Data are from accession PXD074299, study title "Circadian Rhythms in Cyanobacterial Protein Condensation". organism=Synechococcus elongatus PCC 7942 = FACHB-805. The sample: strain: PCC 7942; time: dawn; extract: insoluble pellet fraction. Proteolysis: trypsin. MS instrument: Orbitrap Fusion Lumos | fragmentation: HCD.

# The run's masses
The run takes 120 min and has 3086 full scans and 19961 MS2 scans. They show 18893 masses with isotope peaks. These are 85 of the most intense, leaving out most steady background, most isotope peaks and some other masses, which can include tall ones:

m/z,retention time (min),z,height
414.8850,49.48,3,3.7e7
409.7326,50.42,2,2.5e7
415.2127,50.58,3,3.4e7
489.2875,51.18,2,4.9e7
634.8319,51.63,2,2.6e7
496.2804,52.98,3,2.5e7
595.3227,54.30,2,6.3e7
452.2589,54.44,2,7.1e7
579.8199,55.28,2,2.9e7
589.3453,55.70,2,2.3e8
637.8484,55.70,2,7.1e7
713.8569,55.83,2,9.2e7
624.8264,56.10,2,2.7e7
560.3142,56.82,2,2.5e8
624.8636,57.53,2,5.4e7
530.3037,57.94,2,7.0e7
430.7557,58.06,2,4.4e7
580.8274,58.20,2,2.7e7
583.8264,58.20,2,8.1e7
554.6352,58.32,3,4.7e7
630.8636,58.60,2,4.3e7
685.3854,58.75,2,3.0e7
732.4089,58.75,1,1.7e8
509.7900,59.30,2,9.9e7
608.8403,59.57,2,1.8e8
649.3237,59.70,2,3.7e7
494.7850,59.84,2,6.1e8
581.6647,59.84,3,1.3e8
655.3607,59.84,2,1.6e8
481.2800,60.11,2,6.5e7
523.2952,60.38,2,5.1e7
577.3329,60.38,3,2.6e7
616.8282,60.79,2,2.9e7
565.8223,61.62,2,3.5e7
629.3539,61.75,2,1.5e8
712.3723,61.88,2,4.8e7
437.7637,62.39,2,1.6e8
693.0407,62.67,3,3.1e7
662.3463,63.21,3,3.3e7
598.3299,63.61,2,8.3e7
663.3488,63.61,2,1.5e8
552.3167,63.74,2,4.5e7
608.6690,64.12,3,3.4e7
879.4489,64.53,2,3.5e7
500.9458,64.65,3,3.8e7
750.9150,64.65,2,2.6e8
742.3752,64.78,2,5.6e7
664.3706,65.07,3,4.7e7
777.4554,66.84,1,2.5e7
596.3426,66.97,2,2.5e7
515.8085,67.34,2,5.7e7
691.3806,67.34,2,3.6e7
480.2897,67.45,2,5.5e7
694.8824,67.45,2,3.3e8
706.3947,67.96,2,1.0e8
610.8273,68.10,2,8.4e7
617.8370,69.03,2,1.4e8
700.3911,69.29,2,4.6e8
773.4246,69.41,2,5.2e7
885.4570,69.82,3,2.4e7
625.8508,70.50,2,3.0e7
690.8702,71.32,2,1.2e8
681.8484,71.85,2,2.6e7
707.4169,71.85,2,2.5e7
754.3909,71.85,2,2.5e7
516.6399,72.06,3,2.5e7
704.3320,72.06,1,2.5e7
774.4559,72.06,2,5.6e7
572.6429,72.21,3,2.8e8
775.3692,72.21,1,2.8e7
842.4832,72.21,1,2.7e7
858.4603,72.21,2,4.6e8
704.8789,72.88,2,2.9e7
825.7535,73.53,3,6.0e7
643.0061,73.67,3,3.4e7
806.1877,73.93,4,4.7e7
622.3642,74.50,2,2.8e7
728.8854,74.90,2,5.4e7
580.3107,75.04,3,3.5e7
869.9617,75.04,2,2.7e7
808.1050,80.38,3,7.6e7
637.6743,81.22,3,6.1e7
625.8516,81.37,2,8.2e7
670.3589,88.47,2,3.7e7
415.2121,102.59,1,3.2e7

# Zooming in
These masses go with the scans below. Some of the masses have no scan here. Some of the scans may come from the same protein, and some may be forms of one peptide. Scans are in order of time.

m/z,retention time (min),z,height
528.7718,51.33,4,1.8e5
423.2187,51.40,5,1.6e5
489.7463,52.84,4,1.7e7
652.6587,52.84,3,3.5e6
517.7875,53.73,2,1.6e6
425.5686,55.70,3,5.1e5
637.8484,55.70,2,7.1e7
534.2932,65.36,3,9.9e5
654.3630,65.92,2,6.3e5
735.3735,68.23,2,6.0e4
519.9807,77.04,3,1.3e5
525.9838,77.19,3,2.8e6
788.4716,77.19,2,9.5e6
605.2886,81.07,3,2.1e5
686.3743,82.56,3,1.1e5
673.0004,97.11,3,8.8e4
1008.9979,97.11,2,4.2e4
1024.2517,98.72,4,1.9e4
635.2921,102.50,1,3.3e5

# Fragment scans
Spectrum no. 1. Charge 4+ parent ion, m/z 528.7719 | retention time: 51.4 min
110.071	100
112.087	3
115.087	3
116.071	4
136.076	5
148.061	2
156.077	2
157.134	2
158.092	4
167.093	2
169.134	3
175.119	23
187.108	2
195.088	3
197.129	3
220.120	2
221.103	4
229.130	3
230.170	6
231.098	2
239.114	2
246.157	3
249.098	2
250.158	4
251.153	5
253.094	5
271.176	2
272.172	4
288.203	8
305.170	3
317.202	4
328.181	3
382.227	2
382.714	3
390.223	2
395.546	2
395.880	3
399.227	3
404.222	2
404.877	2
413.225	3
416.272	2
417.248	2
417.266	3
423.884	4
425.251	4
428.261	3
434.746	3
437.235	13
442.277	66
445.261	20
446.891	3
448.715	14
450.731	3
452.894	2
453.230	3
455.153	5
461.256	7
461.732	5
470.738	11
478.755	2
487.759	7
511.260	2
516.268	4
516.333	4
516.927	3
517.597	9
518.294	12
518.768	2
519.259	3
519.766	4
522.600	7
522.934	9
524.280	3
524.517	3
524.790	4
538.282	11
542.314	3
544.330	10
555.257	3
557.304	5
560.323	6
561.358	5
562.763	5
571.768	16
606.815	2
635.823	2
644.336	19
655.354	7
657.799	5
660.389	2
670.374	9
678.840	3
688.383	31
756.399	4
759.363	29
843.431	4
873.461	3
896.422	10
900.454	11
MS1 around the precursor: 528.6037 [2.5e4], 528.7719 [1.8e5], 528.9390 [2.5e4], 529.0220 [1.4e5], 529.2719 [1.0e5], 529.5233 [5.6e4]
Top candidate: [TMT6plex]-RDVASDTTHGSTHTELR
Probability correct: 99%
Fragment assignments: 175.119 -> y1, 288.203 -> y2, 417.248 -> y3, 518.294 -> y4, 655.354 -> y5, 328.181 -> y5^2, 756.399 -> y6, 843.431 -> y7, 900.454 -> y8, 450.731 -> y8^2, 519.259 -> y9^2, 251.153 -> b2^2, 873.461 -> b6, 437.235 -> b6^2, 487.759 -> b7^2, 538.282 -> b8^2, 606.815 -> b9^2, 404.877 -> b9^3, 423.884 -> b10^3, 678.840 -> b11^2, 452.894 -> b11^3, 158.092 -> y1-NH3, 271.176 -> y2-NH3, 478.755 -> b7-H2O^2, 524.517 -> p-NH3^4, 110.071 -> immonium H, 112.087 -> immonium R-NH3, 230.170 -> whole tag, 453.230 -> b11^3+i, 519.766 -> y9^2+i

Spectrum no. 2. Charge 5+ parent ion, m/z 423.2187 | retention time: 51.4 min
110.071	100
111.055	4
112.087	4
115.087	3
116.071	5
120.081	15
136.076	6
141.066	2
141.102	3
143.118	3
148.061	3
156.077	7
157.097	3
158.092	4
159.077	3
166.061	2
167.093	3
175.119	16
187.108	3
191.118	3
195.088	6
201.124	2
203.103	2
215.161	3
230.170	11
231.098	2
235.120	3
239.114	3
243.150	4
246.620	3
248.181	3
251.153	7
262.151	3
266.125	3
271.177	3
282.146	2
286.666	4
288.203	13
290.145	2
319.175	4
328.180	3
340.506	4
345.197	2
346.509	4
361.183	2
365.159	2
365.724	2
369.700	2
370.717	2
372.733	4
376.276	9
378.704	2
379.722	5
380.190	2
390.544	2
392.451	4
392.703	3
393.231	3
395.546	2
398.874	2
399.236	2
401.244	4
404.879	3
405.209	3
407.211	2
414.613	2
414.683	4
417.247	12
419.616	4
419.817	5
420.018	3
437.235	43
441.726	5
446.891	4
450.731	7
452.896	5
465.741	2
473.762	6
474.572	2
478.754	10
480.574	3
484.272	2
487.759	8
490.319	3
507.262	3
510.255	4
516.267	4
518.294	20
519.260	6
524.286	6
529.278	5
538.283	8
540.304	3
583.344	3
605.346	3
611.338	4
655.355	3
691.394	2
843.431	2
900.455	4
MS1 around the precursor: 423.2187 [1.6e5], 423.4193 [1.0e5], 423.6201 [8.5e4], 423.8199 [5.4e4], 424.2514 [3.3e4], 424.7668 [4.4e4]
The same neutral mass as scan 1, at another charge and at about the same time. Shared peaks include that scan's y3, y4, y5, y5^2, y7, y8, y8^2 and y9^2.
Top candidate: [TMT6plex]-RDVASDTTHGSTHTELR
Probability correct: 99%
Fragment assignments: 175.119 -> y1, 288.203 -> y2, 417.247 -> y3, 518.294 -> y4, 655.355 -> y5, 328.180 -> y5^2, 378.704 -> y6^2, 843.431 -> y7, 900.455 -> y8, 450.731 -> y8^2, 519.260 -> y9^2, 346.509 -> y9^3, 380.190 -> y10^3, 251.153 -> b2^2, 379.722 -> b5^2, 437.235 -> b6^2, 487.759 -> b7^2, 538.283 -> b8^2, 404.879 -> b9^3, 452.896 -> b11^3, 158.092 -> y1-NH3, 271.177 -> y2-NH3, 399.236 -> y3-H2O, 319.175 -> y5-H2O^2, 369.700 -> y6-H2O^2, 441.726 -> y8-H2O^2, 510.255 -> y9-H2O^2, 484.272 -> b2-NH3, 583.344 -> b3-NH3, 370.717 -> b5-H2O^2, 478.754 -> b7-H2O^2, 529.278 -> b8-H2O^2, 419.616 -> p-H2O^5, 419.817 -> p-NH3^5, 141.066 -> internal-AS-H2O, 159.077 -> internal-AS, 167.093 -> internal-HG-CO, 195.088 -> internal-HG, 203.103 -> internal-TT, 231.098 -> internal-TE, 239.114 -> internal-TH, 110.071 -> immonium H, 112.087 -> immonium R-NH3, 230.170 -> whole tag, 405.209 -> b9^3+i, 420.018 -> p-NH3^5+i

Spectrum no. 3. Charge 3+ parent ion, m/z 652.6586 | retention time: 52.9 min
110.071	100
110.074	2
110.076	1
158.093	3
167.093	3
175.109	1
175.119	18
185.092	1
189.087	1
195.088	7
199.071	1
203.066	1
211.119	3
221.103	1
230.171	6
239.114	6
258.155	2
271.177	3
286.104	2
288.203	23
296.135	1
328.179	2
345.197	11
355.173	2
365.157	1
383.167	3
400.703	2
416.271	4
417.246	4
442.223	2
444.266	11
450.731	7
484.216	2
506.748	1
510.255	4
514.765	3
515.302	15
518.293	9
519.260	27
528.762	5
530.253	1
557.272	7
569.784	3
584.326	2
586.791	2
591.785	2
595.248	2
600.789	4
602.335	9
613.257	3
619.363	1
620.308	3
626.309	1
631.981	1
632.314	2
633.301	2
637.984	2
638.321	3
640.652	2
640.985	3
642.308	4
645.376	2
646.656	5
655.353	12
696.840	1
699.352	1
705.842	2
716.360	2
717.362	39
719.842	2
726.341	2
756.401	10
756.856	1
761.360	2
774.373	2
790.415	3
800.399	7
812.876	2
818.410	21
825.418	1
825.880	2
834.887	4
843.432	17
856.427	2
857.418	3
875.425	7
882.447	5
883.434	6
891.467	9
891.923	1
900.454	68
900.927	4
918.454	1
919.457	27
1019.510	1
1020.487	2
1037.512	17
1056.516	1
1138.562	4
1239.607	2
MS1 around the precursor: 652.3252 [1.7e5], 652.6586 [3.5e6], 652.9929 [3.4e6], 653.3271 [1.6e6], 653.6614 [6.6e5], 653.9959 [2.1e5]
Against scan 2, this peptide measures about 156.10 Da lighter. Shared peaks include that scan's y3, y4, y5, y5^2, y7, y8, y8^2 and y9^2.
Top candidate: [TMT6plex]-DVASDTTHGSTHTELR
Probability correct: 99%
Fragment assignments: 175.119 -> y1, 288.203 -> y2, 417.246 -> y3, 518.293 -> y4, 655.353 -> y5, 328.179 -> y5^2, 756.401 -> y6, 843.432 -> y7, 900.454 -> y8, 450.731 -> y8^2, 1037.512 -> y9, 519.260 -> y9^2, 1138.562 -> y10, 569.784 -> y10^2, 1239.607 -> y11, 620.308 -> y11^2, 756.856 -> y14^2, 345.197 -> b1, 444.266 -> b2, 515.302 -> b3, 602.335 -> b4, 717.362 -> b5, 818.410 -> b6, 919.457 -> b7, 1056.516 -> b8, 528.762 -> b8^2, 557.272 -> b9^2, 600.789 -> b10^2, 719.842 -> b12^2, 834.887 -> b14^2, 158.093 -> y1-NH3, 271.177 -> y2-NH3, 638.321 -> y5-NH3, 825.418 -> y7-H2O, 882.447 -> y8-H2O, 883.434 -> y8-NH3, 1019.510 -> y9-H2O, 1020.487 -> y9-NH3, 510.255 -> y9-H2O^2, 584.326 -> b4-H2O, 699.352 -> b5-H2O, 800.399 -> b6-H2O, 591.785 -> b10-H2O^2, 642.308 -> b11-H2O^2, 761.360 -> b13-H2O^2, 825.880 -> b14-H2O^2, 416.271 -> a2, 790.415 -> a6, 891.467 -> a7, 646.656 -> p-H2O^3, 167.093 -> internal-HG-CO, 189.087 -> internal-ST, 195.088 -> internal-HG, 203.066 -> internal-SD, 211.119 -> internal-TH-CO, 221.103 -> internal-TH-H2O, 239.114 -> internal-TH, 296.135 -> internal-THG, 383.167 -> internal-THGS, 110.071 -> immonium H, 230.171 -> whole tag

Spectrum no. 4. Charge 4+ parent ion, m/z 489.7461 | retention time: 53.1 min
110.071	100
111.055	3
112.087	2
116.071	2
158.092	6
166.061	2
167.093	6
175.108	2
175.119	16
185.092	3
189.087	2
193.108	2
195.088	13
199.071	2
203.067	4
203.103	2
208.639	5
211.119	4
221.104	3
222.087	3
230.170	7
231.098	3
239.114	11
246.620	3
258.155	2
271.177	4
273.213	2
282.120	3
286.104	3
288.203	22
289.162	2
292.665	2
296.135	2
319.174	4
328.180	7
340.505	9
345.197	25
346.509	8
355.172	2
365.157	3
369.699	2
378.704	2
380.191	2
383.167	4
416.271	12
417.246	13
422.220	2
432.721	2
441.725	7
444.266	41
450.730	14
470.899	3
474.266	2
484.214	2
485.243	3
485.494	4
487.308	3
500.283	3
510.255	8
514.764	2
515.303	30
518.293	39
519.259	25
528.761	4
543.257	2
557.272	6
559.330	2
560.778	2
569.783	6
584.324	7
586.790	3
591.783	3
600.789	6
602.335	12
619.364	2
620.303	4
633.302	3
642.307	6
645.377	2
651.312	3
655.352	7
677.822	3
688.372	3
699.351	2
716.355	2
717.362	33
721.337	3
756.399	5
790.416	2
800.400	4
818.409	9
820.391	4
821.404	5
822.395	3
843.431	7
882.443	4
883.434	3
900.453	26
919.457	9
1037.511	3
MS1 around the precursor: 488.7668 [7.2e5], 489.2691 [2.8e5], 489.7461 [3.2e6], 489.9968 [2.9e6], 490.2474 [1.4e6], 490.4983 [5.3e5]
Same neutral mass as scan 3, at another charge and at about the same time. The peaks in common include that scan's y6, y7, y8, y8^2, y9, y9^2, y10^2 and y11^2.
Top candidate: [TMT6plex]-DVASDTTHGSTHTELR
Probability correct: 99%
Fragment assignments: 175.119 -> y1, 288.203 -> y2, 417.246 -> y3, 518.293 -> y4, 655.352 -> y5, 328.180 -> y5^2, 756.399 -> y6, 378.704 -> y6^2, 843.431 -> y7, 422.220 -> y7^2, 900.453 -> y8, 450.730 -> y8^2, 1037.511 -> y9, 519.259 -> y9^2, 346.509 -> y9^3, 569.783 -> y10^2, 380.191 -> y10^3, 620.303 -> y11^2, 677.822 -> y12^2, 721.337 -> y13^2, 345.197 -> b1, 444.266 -> b2, 515.303 -> b3, 602.335 -> b4, 717.362 -> b5, 818.409 -> b6, 919.457 -> b7, 528.761 -> b8^2, 557.272 -> b9^2, 600.789 -> b10^2, 651.312 -> b11^2, 158.092 -> y1-NH3, 271.177 -> y2-NH3, 500.283 -> y4-H2O, 319.174 -> y5-H2O^2, 369.699 -> y6-H2O^2, 882.443 -> y8-H2O, 883.434 -> y8-NH3, 441.725 -> y8-H2O^2, 510.255 -> y9-H2O^2, 560.778 -> y10-H2O^2, 584.324 -> b4-H2O, 699.351 -> b5-H2O, 800.400 -> b6-H2O, 591.783 -> b10-H2O^2, 642.307 -> b11-H2O^2, 416.271 -> a2, 487.308 -> a3, 790.416 -> a6, 485.243 -> p-H2O^4, 485.494 -> p-NH3^4, 167.093 -> internal-HG-CO, 175.108 -> internal-TT-CO, 185.092 -> internal-TT-H2O, 189.087 -> internal-ST, 195.088 -> internal-HG, 203.067 -> internal-SD, 203.103 -> internal-TT, 211.119 -> internal-TH-CO, 221.104 -> internal-TH-H2O, 231.098 -> internal-TE, 239.114 -> internal-TH, 282.120 -> internal-HGS, 296.135 -> internal-THG, 383.167 -> internal-THGS, 110.071 -> immonium H, 112.087 -> immonium R-NH3, 230.170 -> whole tag

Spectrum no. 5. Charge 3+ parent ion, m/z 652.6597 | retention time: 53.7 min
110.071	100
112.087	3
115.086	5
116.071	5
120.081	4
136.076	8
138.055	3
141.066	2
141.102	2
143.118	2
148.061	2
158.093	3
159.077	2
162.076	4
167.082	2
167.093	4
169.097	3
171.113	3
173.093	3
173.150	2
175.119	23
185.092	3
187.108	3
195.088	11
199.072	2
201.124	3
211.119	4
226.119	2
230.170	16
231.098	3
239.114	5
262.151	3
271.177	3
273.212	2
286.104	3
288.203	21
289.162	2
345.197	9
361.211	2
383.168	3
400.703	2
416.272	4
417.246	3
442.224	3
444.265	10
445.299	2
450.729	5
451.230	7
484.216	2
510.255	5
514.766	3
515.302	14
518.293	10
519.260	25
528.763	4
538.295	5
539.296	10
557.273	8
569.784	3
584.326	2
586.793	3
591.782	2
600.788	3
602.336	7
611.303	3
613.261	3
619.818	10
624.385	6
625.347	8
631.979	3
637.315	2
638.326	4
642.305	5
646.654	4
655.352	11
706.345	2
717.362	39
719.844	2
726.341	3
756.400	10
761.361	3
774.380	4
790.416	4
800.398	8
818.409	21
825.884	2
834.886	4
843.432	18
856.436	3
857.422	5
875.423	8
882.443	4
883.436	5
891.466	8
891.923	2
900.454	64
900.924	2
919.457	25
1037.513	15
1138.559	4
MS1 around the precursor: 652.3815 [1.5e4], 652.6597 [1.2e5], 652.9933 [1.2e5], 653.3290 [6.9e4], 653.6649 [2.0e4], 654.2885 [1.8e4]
Same neutral mass as scan 4, in a different charge state. Recurring here: that scan's y5, y6, y7, y8, y8^2, y9, y9^2 and y10^2.
Top candidate: [TMT6plex]-DVASDTTHGSTHTELR
Probability correct: 99%
Fragment assignments: 175.119 -> y1, 288.203 -> y2, 417.246 -> y3, 518.293 -> y4, 655.352 -> y5, 756.400 -> y6, 843.432 -> y7, 900.454 -> y8, 450.729 -> y8^2, 1037.513 -> y9, 519.260 -> y9^2, 1138.559 -> y10, 569.784 -> y10^2, 345.197 -> b1, 444.265 -> b2, 515.302 -> b3, 602.336 -> b4, 717.362 -> b5, 818.409 -> b6, 919.457 -> b7, 528.763 -> b8^2, 557.273 -> b9^2, 600.788 -> b10^2, 719.844 -> b12^2, 834.886 -> b14^2, 158.093 -> y1-NH3, 271.177 -> y2-NH3, 638.326 -> y5-NH3, 882.443 -> y8-H2O, 510.255 -> y9-H2O^2, 611.303 -> y11-H2O^2, 584.326 -> b4-H2O, 800.398 -> b6-H2O, 591.782 -> b10-H2O^2, 642.305 -> b11-H2O^2, 761.361 -> b13-H2O^2, 825.884 -> b14-H2O^2, 416.272 -> a2, 790.416 -> a6, 891.466 -> a7, 646.654 -> p-H2O^3, 141.066 -> internal-AS-H2O, 143.118 -> internal-VA-CO, 159.077 -> internal-AS, 167.093 -> internal-HG-CO, 171.113 -> internal-VA, 195.088 -> internal-HG, 211.119 -> internal-TH-CO, 231.098 -> internal-TE, 239.114 -> internal-TH, 383.168 -> internal-THGS, 110.071 -> immonium H, 112.087 -> immonium R-NH3, 230.170 -> whole tag

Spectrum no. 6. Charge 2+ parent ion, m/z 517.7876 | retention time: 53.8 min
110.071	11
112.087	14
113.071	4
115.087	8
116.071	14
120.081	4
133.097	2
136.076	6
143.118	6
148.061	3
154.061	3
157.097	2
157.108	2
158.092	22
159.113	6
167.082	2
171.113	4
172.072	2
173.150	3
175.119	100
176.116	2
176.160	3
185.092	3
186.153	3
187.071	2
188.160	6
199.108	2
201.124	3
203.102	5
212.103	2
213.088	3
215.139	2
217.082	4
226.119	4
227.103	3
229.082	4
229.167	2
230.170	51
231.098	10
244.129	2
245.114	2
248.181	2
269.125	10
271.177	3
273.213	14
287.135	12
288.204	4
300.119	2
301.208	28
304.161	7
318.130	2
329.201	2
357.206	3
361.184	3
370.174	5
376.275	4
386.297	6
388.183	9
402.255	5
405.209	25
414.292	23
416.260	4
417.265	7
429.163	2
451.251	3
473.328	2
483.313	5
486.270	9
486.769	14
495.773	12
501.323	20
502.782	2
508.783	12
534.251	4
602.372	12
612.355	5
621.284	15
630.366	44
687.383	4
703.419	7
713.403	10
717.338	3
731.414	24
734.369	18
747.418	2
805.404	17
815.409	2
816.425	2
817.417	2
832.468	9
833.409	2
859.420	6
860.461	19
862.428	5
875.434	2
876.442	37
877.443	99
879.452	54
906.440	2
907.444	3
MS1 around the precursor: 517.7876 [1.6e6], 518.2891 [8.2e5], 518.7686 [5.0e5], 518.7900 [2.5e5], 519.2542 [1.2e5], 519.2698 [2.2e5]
Top candidate: [TMT6plex]-AISETER
Probability correct: 99%
Fragment assignments: 175.119 -> y1, 304.161 -> y2, 405.209 -> y3, 534.251 -> y4, 621.284 -> y5, 734.369 -> y6, 301.208 -> b1, 414.292 -> b2, 501.323 -> b3, 630.366 -> b4, 731.414 -> b5, 860.461 -> b6, 157.108 -> y1-H2O, 158.092 -> y1-NH3, 287.135 -> y2-NH3, 388.183 -> y3-NH3, 717.338 -> y6-NH3, 483.313 -> b3-H2O, 612.355 -> b4-H2O, 713.403 -> b5-H2O, 273.213 -> a1, 386.297 -> a2, 473.328 -> a3, 602.372 -> a4, 703.419 -> a5, 832.468 -> a6, 508.783 -> p-H2O^2, 201.124 -> internal-IS, 203.102 -> internal-ET-CO, 213.088 -> internal-ET-H2O, 217.082 -> internal-SE, 231.098 -> internal-ET, 300.119 -> internal-SET-H2O, 318.130 -> internal-SET, 112.087 -> immonium R-NH3, 230.170 -> whole tag

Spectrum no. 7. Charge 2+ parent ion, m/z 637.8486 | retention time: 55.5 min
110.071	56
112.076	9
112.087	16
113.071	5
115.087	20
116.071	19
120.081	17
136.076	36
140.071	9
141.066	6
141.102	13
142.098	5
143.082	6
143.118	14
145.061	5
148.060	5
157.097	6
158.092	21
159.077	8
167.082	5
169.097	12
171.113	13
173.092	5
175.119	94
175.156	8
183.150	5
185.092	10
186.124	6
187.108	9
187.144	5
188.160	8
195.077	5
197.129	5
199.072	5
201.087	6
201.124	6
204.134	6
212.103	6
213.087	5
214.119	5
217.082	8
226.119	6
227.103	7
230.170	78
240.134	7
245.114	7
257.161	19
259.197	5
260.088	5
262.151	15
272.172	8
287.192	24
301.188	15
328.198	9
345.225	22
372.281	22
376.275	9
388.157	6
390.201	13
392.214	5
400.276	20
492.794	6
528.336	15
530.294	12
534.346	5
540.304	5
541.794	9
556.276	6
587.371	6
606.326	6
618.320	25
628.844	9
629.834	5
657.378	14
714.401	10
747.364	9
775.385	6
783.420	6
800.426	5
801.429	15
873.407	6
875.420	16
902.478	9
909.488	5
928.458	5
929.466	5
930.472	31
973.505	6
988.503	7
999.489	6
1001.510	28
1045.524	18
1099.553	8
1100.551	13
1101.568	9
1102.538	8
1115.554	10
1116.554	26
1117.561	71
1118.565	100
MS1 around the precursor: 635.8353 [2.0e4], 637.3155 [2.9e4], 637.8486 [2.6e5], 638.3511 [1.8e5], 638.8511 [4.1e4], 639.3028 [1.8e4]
Top candidate: [TMT6plex]-GIQEGSEAVR
Probability correct: 99%
Fragment assignments: 175.119 -> y1, 345.225 -> y3, 618.320 -> y6, 747.364 -> y7, 875.420 -> y8, 988.503 -> y9, 287.192 -> b1, 400.276 -> b2, 528.336 -> b3, 657.378 -> b4, 714.401 -> b5, 801.429 -> b6, 930.472 -> b7, 1001.510 -> b8, 158.092 -> y1-NH3, 257.161 -> y2-NH3, 328.198 -> y3-NH3, 783.420 -> b6-H2O, 259.197 -> a1, 372.281 -> a2, 902.478 -> a7, 973.505 -> a8, 628.844 -> p-H2O^2, 112.087 -> immonium R-NH3, 230.170 -> whole tag

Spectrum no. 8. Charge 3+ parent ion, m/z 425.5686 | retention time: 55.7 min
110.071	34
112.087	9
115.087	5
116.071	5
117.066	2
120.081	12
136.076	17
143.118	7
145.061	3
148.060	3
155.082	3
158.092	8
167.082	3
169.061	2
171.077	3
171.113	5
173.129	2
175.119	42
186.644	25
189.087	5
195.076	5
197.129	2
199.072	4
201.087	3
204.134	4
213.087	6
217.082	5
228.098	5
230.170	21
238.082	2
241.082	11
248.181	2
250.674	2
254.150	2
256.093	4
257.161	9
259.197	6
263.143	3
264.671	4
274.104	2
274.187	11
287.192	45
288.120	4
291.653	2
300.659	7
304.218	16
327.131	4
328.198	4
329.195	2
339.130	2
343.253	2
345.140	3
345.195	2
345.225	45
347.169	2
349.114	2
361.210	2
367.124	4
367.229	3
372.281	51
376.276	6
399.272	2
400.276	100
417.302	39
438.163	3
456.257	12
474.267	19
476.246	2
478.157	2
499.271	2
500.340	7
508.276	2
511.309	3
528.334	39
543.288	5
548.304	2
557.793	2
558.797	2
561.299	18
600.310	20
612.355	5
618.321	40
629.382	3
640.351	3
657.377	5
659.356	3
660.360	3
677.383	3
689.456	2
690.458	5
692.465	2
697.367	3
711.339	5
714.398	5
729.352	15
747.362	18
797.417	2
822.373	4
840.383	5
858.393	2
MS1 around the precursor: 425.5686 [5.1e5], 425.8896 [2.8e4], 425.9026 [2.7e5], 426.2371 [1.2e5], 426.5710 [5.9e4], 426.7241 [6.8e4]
The same neutral mass as scan 7, in a different charge state and at about the same time. Shared peaks include that scan's b2, b3, b4, b5, y1, y3, y6 and y7.
Top candidate: [TMT6plex]-GIQEGSEAVR
Probability correct: 99%
Fragment assignments: 175.119 -> y1, 274.187 -> y2, 345.225 -> y3, 474.267 -> y4, 561.299 -> y5, 618.321 -> y6, 747.362 -> y7, 287.192 -> b1, 400.276 -> b2, 528.334 -> b3, 657.377 -> b4, 714.398 -> b5, 158.092 -> y1-NH3, 257.161 -> y2-NH3, 328.198 -> y3-NH3, 456.257 -> y4-H2O, 543.288 -> y5-H2O, 600.310 -> y6-H2O, 300.659 -> y6-H2O^2, 729.352 -> y7-H2O, 858.393 -> y8-NH3, 511.309 -> b3-NH3, 640.351 -> b4-NH3, 697.367 -> b5-NH3, 259.197 -> a1, 372.281 -> a2, 500.340 -> a3, 629.382 -> a4, 117.066 -> internal-GS-CO, 143.118 -> internal-AV-CO, 145.061 -> internal-GS, 171.113 -> internal-AV, 189.087 -> internal-SE-CO, 199.072 -> internal-SE-H2O, 201.087 -> internal-EA, 217.082 -> internal-SE, 256.093 -> internal-EGS-H2O, 274.104 -> internal-EGS, 288.120 -> internal-SEA, 345.140 -> internal-GSEA, 112.087 -> immonium R-NH3, 230.170 -> whole tag

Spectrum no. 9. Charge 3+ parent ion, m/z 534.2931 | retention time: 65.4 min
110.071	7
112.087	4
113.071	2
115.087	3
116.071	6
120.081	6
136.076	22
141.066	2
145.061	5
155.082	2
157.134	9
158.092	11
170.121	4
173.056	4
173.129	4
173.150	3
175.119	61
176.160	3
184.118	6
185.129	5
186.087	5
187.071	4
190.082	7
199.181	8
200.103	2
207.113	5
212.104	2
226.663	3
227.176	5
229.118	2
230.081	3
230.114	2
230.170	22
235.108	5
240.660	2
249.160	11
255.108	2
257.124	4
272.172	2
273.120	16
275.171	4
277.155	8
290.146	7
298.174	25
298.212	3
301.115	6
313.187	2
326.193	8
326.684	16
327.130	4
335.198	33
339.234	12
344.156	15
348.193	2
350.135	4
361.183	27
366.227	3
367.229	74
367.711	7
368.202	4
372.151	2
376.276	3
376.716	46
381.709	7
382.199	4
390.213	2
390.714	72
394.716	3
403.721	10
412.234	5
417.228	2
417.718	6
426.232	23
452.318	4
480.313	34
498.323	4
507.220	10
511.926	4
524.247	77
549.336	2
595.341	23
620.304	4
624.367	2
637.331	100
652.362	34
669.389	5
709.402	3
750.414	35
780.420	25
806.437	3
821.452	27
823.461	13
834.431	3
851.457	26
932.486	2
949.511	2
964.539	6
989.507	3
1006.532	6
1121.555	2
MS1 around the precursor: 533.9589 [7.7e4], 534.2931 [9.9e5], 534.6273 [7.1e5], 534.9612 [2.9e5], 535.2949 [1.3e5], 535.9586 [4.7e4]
Top candidate: [TMT6plex]-HIN[Deamidated]GQAILYADR
Probability correct: 99%
Fragment assignments: 175.119 -> y1, 290.146 -> y2, 361.183 -> y3, 524.247 -> y4, 637.331 -> y5, 750.414 -> y6, 821.452 -> y7, 949.511 -> y8, 1006.532 -> y9, 1121.555 -> y10, 367.229 -> b1, 184.118 -> b1^2, 480.313 -> b2, 240.660 -> b2^2, 595.341 -> b3, 298.174 -> b3^2, 652.362 -> b4, 326.684 -> b4^2, 780.420 -> b5, 390.714 -> b5^2, 851.457 -> b6, 426.232 -> b6^2, 964.539 -> b7, 158.092 -> y1-NH3, 273.120 -> y2-NH3, 344.156 -> y3-NH3, 507.220 -> y4-NH3, 620.304 -> y5-NH3, 932.486 -> y8-NH3, 989.507 -> y9-NH3, 381.709 -> b5-H2O^2, 382.199 -> b5-NH3^2, 834.431 -> b6-NH3, 417.228 -> b6-H2O^2, 417.718 -> b6-NH3^2, 339.234 -> a1, 452.318 -> a2, 624.367 -> a4, 823.461 -> a6, 145.061 -> internal-N[Deamidated]G-CO, 157.134 -> internal-AI-CO, 173.056 -> internal-N[Deamidated]G, 185.129 -> internal-AI, 186.087 -> internal-GQ, 187.071 -> internal-AD, 199.181 -> internal-IL-CO, 200.103 -> internal-QA, 207.113 -> internal-YA-CO, 227.176 -> internal-IL, 229.118 -> internal-IN[Deamidated], 235.108 -> internal-YA, 249.160 -> internal-LY-CO, 257.124 -> internal-GQA, 277.155 -> internal-LY, 298.212 -> internal-AIL, 301.115 -> internal-N[Deamidated]GQ, 313.187 -> internal-QAI, 348.193 -> internal-LYA, 350.135 -> internal-YAD, 372.151 -> internal-N[Deamidated]GQA, 110.071 -> immonium H, 112.087 -> immonium R-NH3, 136.076 -> immonium Y, 230.170 -> whole tag

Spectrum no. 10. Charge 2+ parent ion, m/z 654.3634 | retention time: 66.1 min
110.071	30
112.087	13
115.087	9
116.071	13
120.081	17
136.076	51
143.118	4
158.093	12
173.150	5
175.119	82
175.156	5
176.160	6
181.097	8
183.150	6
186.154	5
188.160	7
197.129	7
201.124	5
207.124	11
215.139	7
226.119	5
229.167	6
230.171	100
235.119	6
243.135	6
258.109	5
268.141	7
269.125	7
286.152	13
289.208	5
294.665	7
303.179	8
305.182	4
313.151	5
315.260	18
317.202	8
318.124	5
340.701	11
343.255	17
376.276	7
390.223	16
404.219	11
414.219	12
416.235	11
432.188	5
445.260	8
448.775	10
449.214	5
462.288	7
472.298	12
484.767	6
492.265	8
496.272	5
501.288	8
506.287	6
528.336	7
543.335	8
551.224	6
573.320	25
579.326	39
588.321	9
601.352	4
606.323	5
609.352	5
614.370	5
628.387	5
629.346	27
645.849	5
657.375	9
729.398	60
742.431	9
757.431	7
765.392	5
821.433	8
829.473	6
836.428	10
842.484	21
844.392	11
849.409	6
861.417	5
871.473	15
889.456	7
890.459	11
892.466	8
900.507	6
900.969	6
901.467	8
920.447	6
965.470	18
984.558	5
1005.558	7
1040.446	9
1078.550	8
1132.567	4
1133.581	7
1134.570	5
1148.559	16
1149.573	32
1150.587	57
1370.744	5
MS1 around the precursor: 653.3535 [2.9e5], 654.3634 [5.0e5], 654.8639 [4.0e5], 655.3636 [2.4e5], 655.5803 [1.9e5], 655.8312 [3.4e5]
Top candidate: [TMT6plex]-IEAADIYQR
Probability correct: 99%
Fragment assignments: 175.119 -> y1, 303.179 -> y2, 579.326 -> y4, 765.392 -> y6, 836.428 -> y7, 965.470 -> y8, 343.255 -> b1, 472.298 -> b2, 543.335 -> b3, 614.370 -> b4, 729.398 -> b5, 842.484 -> b6, 158.093 -> y1-NH3, 286.152 -> y2-NH3, 449.214 -> y3-NH3, 315.260 -> a1, 645.849 -> p-NH3^2, 258.109 -> internal-AAD, 112.087 -> immonium R-NH3, 136.076 -> immonium Y, 230.171 -> whole tag
Probably co-isolated: [TMT6plex]-SPSQIELLSADEQRR, 3+, precursor 653.36. Ions: 501.288 -> b3, 588.321 -> y4, 629.346 -> b4, 742.431 -> b5, 861.417 -> y7, 871.473 -> b6, 984.558 -> b7, 1370.744 -> b11

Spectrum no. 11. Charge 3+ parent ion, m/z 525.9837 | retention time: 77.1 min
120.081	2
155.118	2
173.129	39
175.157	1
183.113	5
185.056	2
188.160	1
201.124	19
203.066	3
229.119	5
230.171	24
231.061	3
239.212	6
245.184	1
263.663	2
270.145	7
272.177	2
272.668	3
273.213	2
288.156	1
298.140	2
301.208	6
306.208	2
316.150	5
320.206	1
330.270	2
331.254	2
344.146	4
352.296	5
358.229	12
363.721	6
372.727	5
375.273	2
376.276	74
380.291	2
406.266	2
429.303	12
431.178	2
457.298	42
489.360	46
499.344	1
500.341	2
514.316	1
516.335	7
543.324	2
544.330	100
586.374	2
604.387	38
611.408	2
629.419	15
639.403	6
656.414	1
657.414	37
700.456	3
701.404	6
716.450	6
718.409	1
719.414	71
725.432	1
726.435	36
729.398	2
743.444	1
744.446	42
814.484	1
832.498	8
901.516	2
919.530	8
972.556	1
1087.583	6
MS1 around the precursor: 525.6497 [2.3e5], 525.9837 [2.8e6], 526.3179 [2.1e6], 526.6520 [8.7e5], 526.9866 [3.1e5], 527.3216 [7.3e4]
Top candidate: [TMT6plex]-AGVSISIDDLK[TMT6plex]
Probability correct: 99%
Fragment assignments: 376.276 -> y1, 489.360 -> y2, 245.184 -> y2^2, 604.387 -> y3, 719.414 -> y4, 832.498 -> y5, 919.530 -> y6, 301.208 -> b1, 358.229 -> b2, 457.298 -> b3, 544.330 -> b4, 657.414 -> b5, 744.446 -> b6, 972.556 -> b8, 1087.583 -> b9, 586.374 -> y3-H2O, 701.404 -> y4-H2O, 814.484 -> y5-H2O, 901.516 -> y6-H2O, 639.403 -> b5-H2O, 726.435 -> b6-H2O, 273.213 -> a1, 429.303 -> a3, 516.335 -> a4, 629.419 -> a5, 716.450 -> a6, 173.129 -> internal-SI-CO, 183.113 -> internal-SI-H2O, 201.124 -> internal-SI, 203.066 -> internal-DD-CO, 229.119 -> internal-ID, 231.061 -> internal-DD, 270.145 -> internal-SIS-H2O, 288.156 -> internal-SIS, 298.140 -> internal-SID-H2O, 316.150 -> internal-SID, 344.146 -> internal-IDD, 431.178 -> internal-SIDD, 230.171 -> whole tag

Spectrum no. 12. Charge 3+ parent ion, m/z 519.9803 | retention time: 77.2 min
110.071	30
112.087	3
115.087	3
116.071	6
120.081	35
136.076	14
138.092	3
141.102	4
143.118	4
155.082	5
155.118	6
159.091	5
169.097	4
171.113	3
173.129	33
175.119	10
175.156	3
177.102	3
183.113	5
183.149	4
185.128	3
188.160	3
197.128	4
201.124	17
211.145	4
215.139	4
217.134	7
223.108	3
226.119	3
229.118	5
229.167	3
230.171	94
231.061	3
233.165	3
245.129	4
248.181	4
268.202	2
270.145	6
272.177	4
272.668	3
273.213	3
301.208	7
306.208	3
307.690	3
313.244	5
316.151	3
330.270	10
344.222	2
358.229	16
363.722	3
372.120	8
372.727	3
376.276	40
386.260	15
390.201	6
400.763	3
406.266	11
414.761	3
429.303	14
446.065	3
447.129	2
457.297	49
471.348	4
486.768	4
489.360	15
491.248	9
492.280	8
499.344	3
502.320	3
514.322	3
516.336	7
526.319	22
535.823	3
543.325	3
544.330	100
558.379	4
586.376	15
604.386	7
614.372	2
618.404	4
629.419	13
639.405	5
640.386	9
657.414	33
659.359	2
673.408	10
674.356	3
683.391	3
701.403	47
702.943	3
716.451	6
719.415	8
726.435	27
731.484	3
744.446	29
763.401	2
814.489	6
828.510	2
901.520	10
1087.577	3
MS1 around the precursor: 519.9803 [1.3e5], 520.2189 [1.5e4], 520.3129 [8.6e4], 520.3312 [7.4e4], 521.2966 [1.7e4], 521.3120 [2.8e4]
Top candidate: unidentified

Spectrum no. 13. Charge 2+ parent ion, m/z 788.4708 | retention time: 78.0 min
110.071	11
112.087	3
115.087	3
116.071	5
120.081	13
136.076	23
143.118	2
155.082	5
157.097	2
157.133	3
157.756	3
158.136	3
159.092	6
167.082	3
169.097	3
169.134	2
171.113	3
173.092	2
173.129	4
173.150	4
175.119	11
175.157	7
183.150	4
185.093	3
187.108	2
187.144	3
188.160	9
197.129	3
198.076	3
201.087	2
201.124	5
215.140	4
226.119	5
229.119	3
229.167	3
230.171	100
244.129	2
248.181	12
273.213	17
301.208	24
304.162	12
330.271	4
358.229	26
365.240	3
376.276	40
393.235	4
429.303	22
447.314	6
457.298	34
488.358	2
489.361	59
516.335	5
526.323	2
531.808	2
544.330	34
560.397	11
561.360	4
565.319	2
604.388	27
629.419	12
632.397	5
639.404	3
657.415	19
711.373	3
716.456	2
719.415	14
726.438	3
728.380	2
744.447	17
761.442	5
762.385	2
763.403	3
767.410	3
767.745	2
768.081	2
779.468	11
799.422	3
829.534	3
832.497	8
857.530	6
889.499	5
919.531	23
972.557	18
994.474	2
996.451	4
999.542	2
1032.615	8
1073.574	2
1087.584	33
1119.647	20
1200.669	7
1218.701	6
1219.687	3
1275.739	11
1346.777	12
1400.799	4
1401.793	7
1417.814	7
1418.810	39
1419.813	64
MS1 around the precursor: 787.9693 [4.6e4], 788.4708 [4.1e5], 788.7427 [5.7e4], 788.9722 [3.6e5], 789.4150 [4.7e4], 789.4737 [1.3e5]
Same neutral mass as scan 11, at another charge. The peaks in common include scan 11's b8, b9, y1, y2, y3, y4, y5 and y6.
Top candidate: [TMT6plex]-AGVSISIDDLK[TMT6plex]
Probability correct: 99%
Fragment assignments: 376.276 -> y1, 489.361 -> y2, 604.388 -> y3, 719.415 -> y4, 832.497 -> y5, 919.531 -> y6, 1032.615 -> y7, 1119.647 -> y8, 1275.739 -> y10, 301.208 -> b1, 358.229 -> b2, 457.298 -> b3, 544.330 -> b4, 657.415 -> b5, 744.447 -> b6, 857.530 -> b7, 972.557 -> b8, 1087.584 -> b9, 1200.669 -> b10, 526.323 -> b4-H2O, 639.404 -> b5-H2O, 726.438 -> b6-H2O, 273.213 -> a1, 429.303 -> a3, 516.335 -> a4, 629.419 -> a5, 716.456 -> a6, 829.534 -> a7, 779.468 -> p-H2O^2, 157.097 -> internal-GV, 169.097 -> internal-VS-H2O, 173.129 -> internal-SI-CO, 187.108 -> internal-VS, 201.124 -> internal-SI, 226.119 -> internal-GVS-H2O, 229.119 -> internal-ID, 244.129 -> internal-GVS, 230.171 -> whole tag

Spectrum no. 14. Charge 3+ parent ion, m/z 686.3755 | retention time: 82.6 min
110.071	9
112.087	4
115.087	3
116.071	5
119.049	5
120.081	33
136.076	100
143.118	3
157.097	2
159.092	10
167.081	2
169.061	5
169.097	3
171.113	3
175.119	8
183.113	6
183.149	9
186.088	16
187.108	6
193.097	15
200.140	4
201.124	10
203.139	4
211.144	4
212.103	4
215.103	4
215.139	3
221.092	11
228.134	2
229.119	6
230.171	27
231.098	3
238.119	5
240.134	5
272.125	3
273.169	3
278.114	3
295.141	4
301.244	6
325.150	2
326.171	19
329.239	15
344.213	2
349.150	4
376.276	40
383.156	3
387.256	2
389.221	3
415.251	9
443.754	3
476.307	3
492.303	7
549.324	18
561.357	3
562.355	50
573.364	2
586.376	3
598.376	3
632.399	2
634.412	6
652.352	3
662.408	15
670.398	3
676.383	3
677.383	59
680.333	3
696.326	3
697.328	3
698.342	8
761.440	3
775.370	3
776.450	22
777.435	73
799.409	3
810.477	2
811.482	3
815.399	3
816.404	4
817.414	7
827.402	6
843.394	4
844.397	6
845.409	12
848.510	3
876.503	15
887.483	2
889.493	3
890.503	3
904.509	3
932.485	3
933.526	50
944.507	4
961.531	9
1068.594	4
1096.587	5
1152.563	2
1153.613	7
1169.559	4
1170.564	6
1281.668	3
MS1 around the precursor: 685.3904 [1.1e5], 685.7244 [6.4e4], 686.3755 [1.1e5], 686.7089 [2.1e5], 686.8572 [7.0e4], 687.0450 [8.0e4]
Top candidate: [TMT6plex]-VYGIDVGYGQVDWK[TMT6plex]
Probability correct: 99%
Fragment assignments: 376.276 -> y1, 562.355 -> y2, 677.383 -> y3, 776.450 -> y4, 904.509 -> y5, 961.531 -> y6, 329.239 -> b1, 492.303 -> b2, 549.324 -> b3, 662.408 -> b4, 777.435 -> b5, 876.503 -> b6, 933.526 -> b7, 1096.587 -> b8, 1153.613 -> b9, 1281.668 -> b10, 273.169 -> y2-NH3^2, 887.483 -> y5-NH3, 443.754 -> y5-H2O^2, 944.507 -> y6-NH3, 301.244 -> a1, 634.412 -> a4, 848.510 -> a6, 1068.594 -> a8, 143.118 -> internal-GI-CO, 157.097 -> internal-VG, 171.113 -> internal-GI, 186.088 -> internal-GQ, 187.108 -> internal-DV-CO, 193.097 -> internal-YG-CO, 200.140 -> internal-QV-CO, 201.124 -> internal-ID-CO, 215.103 -> internal-DV, 221.092 -> internal-YG, 228.134 -> internal-QV, 229.119 -> internal-ID, 272.125 -> internal-DVG, 278.114 -> internal-GYG, 349.150 -> internal-YGQ, 136.076 -> immonium Y, 159.092 -> immonium W, 230.171 -> whole tag

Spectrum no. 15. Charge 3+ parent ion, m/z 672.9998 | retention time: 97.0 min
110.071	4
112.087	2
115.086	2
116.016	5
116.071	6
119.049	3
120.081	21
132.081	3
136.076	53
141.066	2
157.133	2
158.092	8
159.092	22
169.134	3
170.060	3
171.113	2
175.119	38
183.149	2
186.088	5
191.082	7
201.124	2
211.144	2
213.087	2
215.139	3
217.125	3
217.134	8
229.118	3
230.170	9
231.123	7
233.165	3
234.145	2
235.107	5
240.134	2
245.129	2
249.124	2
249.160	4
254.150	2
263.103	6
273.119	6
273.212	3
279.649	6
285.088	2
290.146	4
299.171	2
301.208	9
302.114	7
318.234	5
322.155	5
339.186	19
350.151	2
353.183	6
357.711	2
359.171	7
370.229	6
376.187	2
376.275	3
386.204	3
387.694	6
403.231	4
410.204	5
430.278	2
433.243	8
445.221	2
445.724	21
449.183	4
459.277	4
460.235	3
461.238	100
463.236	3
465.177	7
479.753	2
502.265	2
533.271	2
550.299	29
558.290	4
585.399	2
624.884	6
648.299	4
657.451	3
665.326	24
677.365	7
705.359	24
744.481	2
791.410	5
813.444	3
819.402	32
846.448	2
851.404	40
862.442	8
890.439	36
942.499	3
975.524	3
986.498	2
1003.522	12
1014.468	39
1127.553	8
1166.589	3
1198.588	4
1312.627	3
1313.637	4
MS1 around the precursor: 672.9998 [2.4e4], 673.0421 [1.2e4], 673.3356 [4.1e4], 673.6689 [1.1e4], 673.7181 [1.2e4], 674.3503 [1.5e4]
Top candidate: [TMT6plex]-AC[Carbamidomethyl]PFNALYWDFLDR
Probability correct: 99%
Fragment assignments: 175.119 -> y1, 290.146 -> y2, 403.231 -> y3, 550.299 -> y4, 665.326 -> y5, 851.404 -> y6, 1014.468 -> y7, 1127.553 -> y8, 1198.588 -> y9, 1312.627 -> y10, 301.208 -> b1, 461.238 -> b2, 558.290 -> b3, 705.359 -> b4, 819.402 -> b5, 890.439 -> b6, 1003.522 -> b7, 1166.589 -> b8, 158.092 -> y1-NH3, 273.119 -> y2-NH3, 386.204 -> y3-NH3, 533.271 -> y4-NH3, 648.299 -> y5-NH3, 986.498 -> b7-NH3, 273.212 -> a1, 433.243 -> a2, 677.365 -> a4, 791.410 -> a5, 862.442 -> a6, 975.524 -> a7, 186.088 -> internal-NA, 201.124 -> internal-LD-CO, 217.134 -> internal-PF-CO, 229.118 -> internal-LD, 235.107 -> internal-DF-CO, 245.129 -> internal-PF, 263.103 -> internal-DF, 299.171 -> internal-NAL, 302.114 -> internal-WD, 322.155 -> internal-YW-CO, 350.151 -> internal-YW, 359.171 -> internal-PFN, 376.187 -> internal-DFL, 449.183 -> internal-WDF, 463.236 -> internal-LYW, 465.177 -> internal-YWD, 112.087 -> immonium R-NH3, 120.081 -> immonium F, 136.076 -> immonium Y, 159.092 -> immonium W, 230.170 -> whole tag, 1313.637 -> y10+i

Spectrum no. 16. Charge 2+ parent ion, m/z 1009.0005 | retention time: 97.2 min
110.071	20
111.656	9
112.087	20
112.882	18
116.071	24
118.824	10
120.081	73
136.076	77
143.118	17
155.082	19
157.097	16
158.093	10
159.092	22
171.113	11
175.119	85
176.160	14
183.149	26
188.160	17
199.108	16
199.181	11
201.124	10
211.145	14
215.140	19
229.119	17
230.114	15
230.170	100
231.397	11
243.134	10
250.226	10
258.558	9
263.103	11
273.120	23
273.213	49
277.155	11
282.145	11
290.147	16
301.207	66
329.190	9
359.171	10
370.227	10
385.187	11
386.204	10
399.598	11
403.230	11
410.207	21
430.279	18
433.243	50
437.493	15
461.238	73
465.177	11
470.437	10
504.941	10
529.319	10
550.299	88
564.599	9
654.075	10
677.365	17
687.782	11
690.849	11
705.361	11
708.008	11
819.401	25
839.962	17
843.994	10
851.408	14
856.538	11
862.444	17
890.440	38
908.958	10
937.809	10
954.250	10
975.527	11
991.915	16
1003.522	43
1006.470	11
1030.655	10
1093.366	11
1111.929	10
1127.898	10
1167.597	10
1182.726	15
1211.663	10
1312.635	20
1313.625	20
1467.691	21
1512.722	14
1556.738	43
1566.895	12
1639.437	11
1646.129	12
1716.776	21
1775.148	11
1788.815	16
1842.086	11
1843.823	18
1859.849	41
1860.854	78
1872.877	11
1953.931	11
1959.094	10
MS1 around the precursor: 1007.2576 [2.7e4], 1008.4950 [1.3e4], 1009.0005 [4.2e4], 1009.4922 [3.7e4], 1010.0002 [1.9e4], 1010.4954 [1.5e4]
Same neutral mass as scan 15, at another charge and at about the same time. The peaks in common include scan 15's b6, b7, y1, y2, y3, y4, y6 and y10.
Top candidate: [TMT6plex]-AC[Carbamidomethyl]PFNALYWDFLDR
Probability correct: 99%
Fragment assignments: 175.119 -> y1, 290.147 -> y2, 403.230 -> y3, 550.299 -> y4, 851.408 -> y6, 1312.635 -> y10, 1716.776 -> y13, 301.207 -> b1, 461.238 -> b2, 705.361 -> b4, 819.401 -> b5, 890.440 -> b6, 1003.522 -> b7, 1467.691 -> b10, 158.093 -> y1-NH3, 273.120 -> y2-NH3, 386.204 -> y3-NH3, 273.213 -> a1, 433.243 -> a2, 677.365 -> a4, 862.444 -> a6, 975.527 -> a7, 201.124 -> internal-LD-CO, 229.119 -> internal-LD, 263.103 -> internal-DF, 277.155 -> internal-LY, 359.171 -> internal-PFN, 465.177 -> internal-YWD, 112.087 -> immonium R-NH3, 120.081 -> immonium F, 136.076 -> immonium Y, 159.092 -> immonium W, 230.170 -> whole tag, 1313.625 -> y10+i

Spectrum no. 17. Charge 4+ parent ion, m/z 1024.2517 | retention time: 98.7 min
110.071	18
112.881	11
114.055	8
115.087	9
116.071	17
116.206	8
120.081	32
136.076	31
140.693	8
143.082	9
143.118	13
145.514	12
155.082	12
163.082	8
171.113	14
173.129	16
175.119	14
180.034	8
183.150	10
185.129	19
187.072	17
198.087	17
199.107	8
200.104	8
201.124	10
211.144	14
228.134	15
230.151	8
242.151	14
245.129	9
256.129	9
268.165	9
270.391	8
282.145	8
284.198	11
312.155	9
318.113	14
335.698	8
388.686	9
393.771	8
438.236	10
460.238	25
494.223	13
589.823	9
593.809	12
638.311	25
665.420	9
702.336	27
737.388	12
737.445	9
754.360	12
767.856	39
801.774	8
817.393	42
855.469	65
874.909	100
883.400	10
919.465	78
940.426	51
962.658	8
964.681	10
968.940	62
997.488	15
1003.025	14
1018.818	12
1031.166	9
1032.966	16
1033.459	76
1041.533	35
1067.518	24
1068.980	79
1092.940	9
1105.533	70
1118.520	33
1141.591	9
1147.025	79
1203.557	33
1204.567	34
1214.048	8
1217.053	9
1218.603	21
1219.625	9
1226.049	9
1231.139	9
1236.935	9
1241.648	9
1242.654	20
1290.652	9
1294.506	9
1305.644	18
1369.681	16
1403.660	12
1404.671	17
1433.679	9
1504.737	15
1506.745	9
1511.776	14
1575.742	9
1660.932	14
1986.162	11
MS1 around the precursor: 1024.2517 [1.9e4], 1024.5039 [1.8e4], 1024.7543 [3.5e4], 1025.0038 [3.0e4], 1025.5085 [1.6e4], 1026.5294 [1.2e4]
Top candidate: [TMT6plex]-C[Carbamidomethyl]YGWSLAHAQMVDMGEAVGIIAAQSIGEPGTQLTM[Oxidation]R
Probability correct: 98%
Fragment assignments: 175.119 -> y1, 919.465 -> y8, 460.238 -> y8^2, 1105.533 -> y10, 1218.603 -> y11, 1305.644 -> y12, 1433.679 -> y13, 1504.737 -> y14, 883.400 -> b5, 1067.518 -> b7, 1204.567 -> b8, 638.311 -> b9^2, 1403.660 -> b10, 702.336 -> b10^2, 767.856 -> b11^2, 817.393 -> b12^2, 874.909 -> b13^2, 940.426 -> b14^2, 968.940 -> b15^2, 1033.459 -> b16^2, 1068.980 -> b17^2, 1118.520 -> b18^2, 1147.025 -> b19^2, 1203.557 -> b20^2, 855.469 -> y8-CH4SO, 1041.533 -> y10-CH4SO, 1241.648 -> y12-CH4SO, 1511.776 -> y15-CH4SO, 115.087 -> internal-AA-CO, 143.082 -> internal-AA, 143.118 -> internal-AV-CO, 155.082 -> internal-PG, 171.113 -> internal-AV, 173.129 -> internal-SL-CO, 185.129 -> internal-LA, 187.072 -> internal-GE, 200.104 -> internal-AQ, 201.124 -> internal-SL, 228.134 -> internal-AVG, 242.151 -> internal-QL, 256.129 -> internal-PGT, 284.198 -> internal-GII, 318.113 -> internal-MGE, 110.071 -> immonium H, 136.076 -> immonium Y, 1219.625 -> y11+i, 1404.671 -> b10+i

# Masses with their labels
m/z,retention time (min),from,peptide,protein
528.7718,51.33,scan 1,[TMT6plex]-RDVASDTTHGSTHTELR,rpoC2
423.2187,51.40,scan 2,[TMT6plex]-RDVASDTTHGSTHTELR,rpoC2
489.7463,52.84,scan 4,[TMT6plex]-DVASDTTHGSTHTELR,rpoC2
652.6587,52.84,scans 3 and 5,[TMT6plex]-DVASDTTHGSTHTELR,rpoC2
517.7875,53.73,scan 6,[TMT6plex]-AISETER,uvrB
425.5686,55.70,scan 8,[TMT6plex]-GIQEGSEAVR,rpoC2
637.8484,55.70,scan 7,[TMT6plex]-GIQEGSEAVR,rpoC2
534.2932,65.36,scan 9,[TMT6plex]-HIN[Deamidated]GQAILYADR,uvrB
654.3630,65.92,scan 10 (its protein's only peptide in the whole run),[TMT6plex]-IEAADIYQR,Glutathione peroxidase (Q8GMQ9) (rests on one peptide)
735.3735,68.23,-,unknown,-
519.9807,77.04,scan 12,unknown,-
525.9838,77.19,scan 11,[TMT6plex]-AGVSISIDDLK[TMT6plex],rpoC2
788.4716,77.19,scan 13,[TMT6plex]-AGVSISIDDLK[TMT6plex],rpoC2
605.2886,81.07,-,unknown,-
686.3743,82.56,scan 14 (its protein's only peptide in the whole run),[TMT6plex]-VYGIDVGYGQVDWK[TMT6plex],Hemolysin A (Q31RG8) (rests on one peptide)
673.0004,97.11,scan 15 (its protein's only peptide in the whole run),[TMT6plex]-AC[Carbamidomethyl]PFNALYWDFLDR,Deoxyribodipyrimidine photolyase-related protein (Q31P18) (rests on one peptide)
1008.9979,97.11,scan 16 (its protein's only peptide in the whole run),[TMT6plex]-AC[Carbamidomethyl]PFNALYWDFLDR,Deoxyribodipyrimidine photolyase-related protein (Q31P18) (rests on one peptide)
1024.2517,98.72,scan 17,[TMT6plex]-C[Carbamidomethyl]YGWSLAHAQMVDMGEAVGIIAAQSIGEPGTQLTM[Oxidation]R,rpoC2
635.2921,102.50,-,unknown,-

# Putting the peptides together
- Scans 1, 2, 3, 4, 5, 7, 8, 11, 13 and 17: 5 peptides of DNA-directed RNA polymerase subunit beta' (rpoC2, Q31N15). These scans cover residues 54-64, 305-340, 840-856 and 884-893 of its 1318 residues.
- Scans 6 and 9: 2 peptides of UvrABC system protein B (uvrB, Q31QS4). These scans cover residues 543-554 and 562-568 of its 666 residues.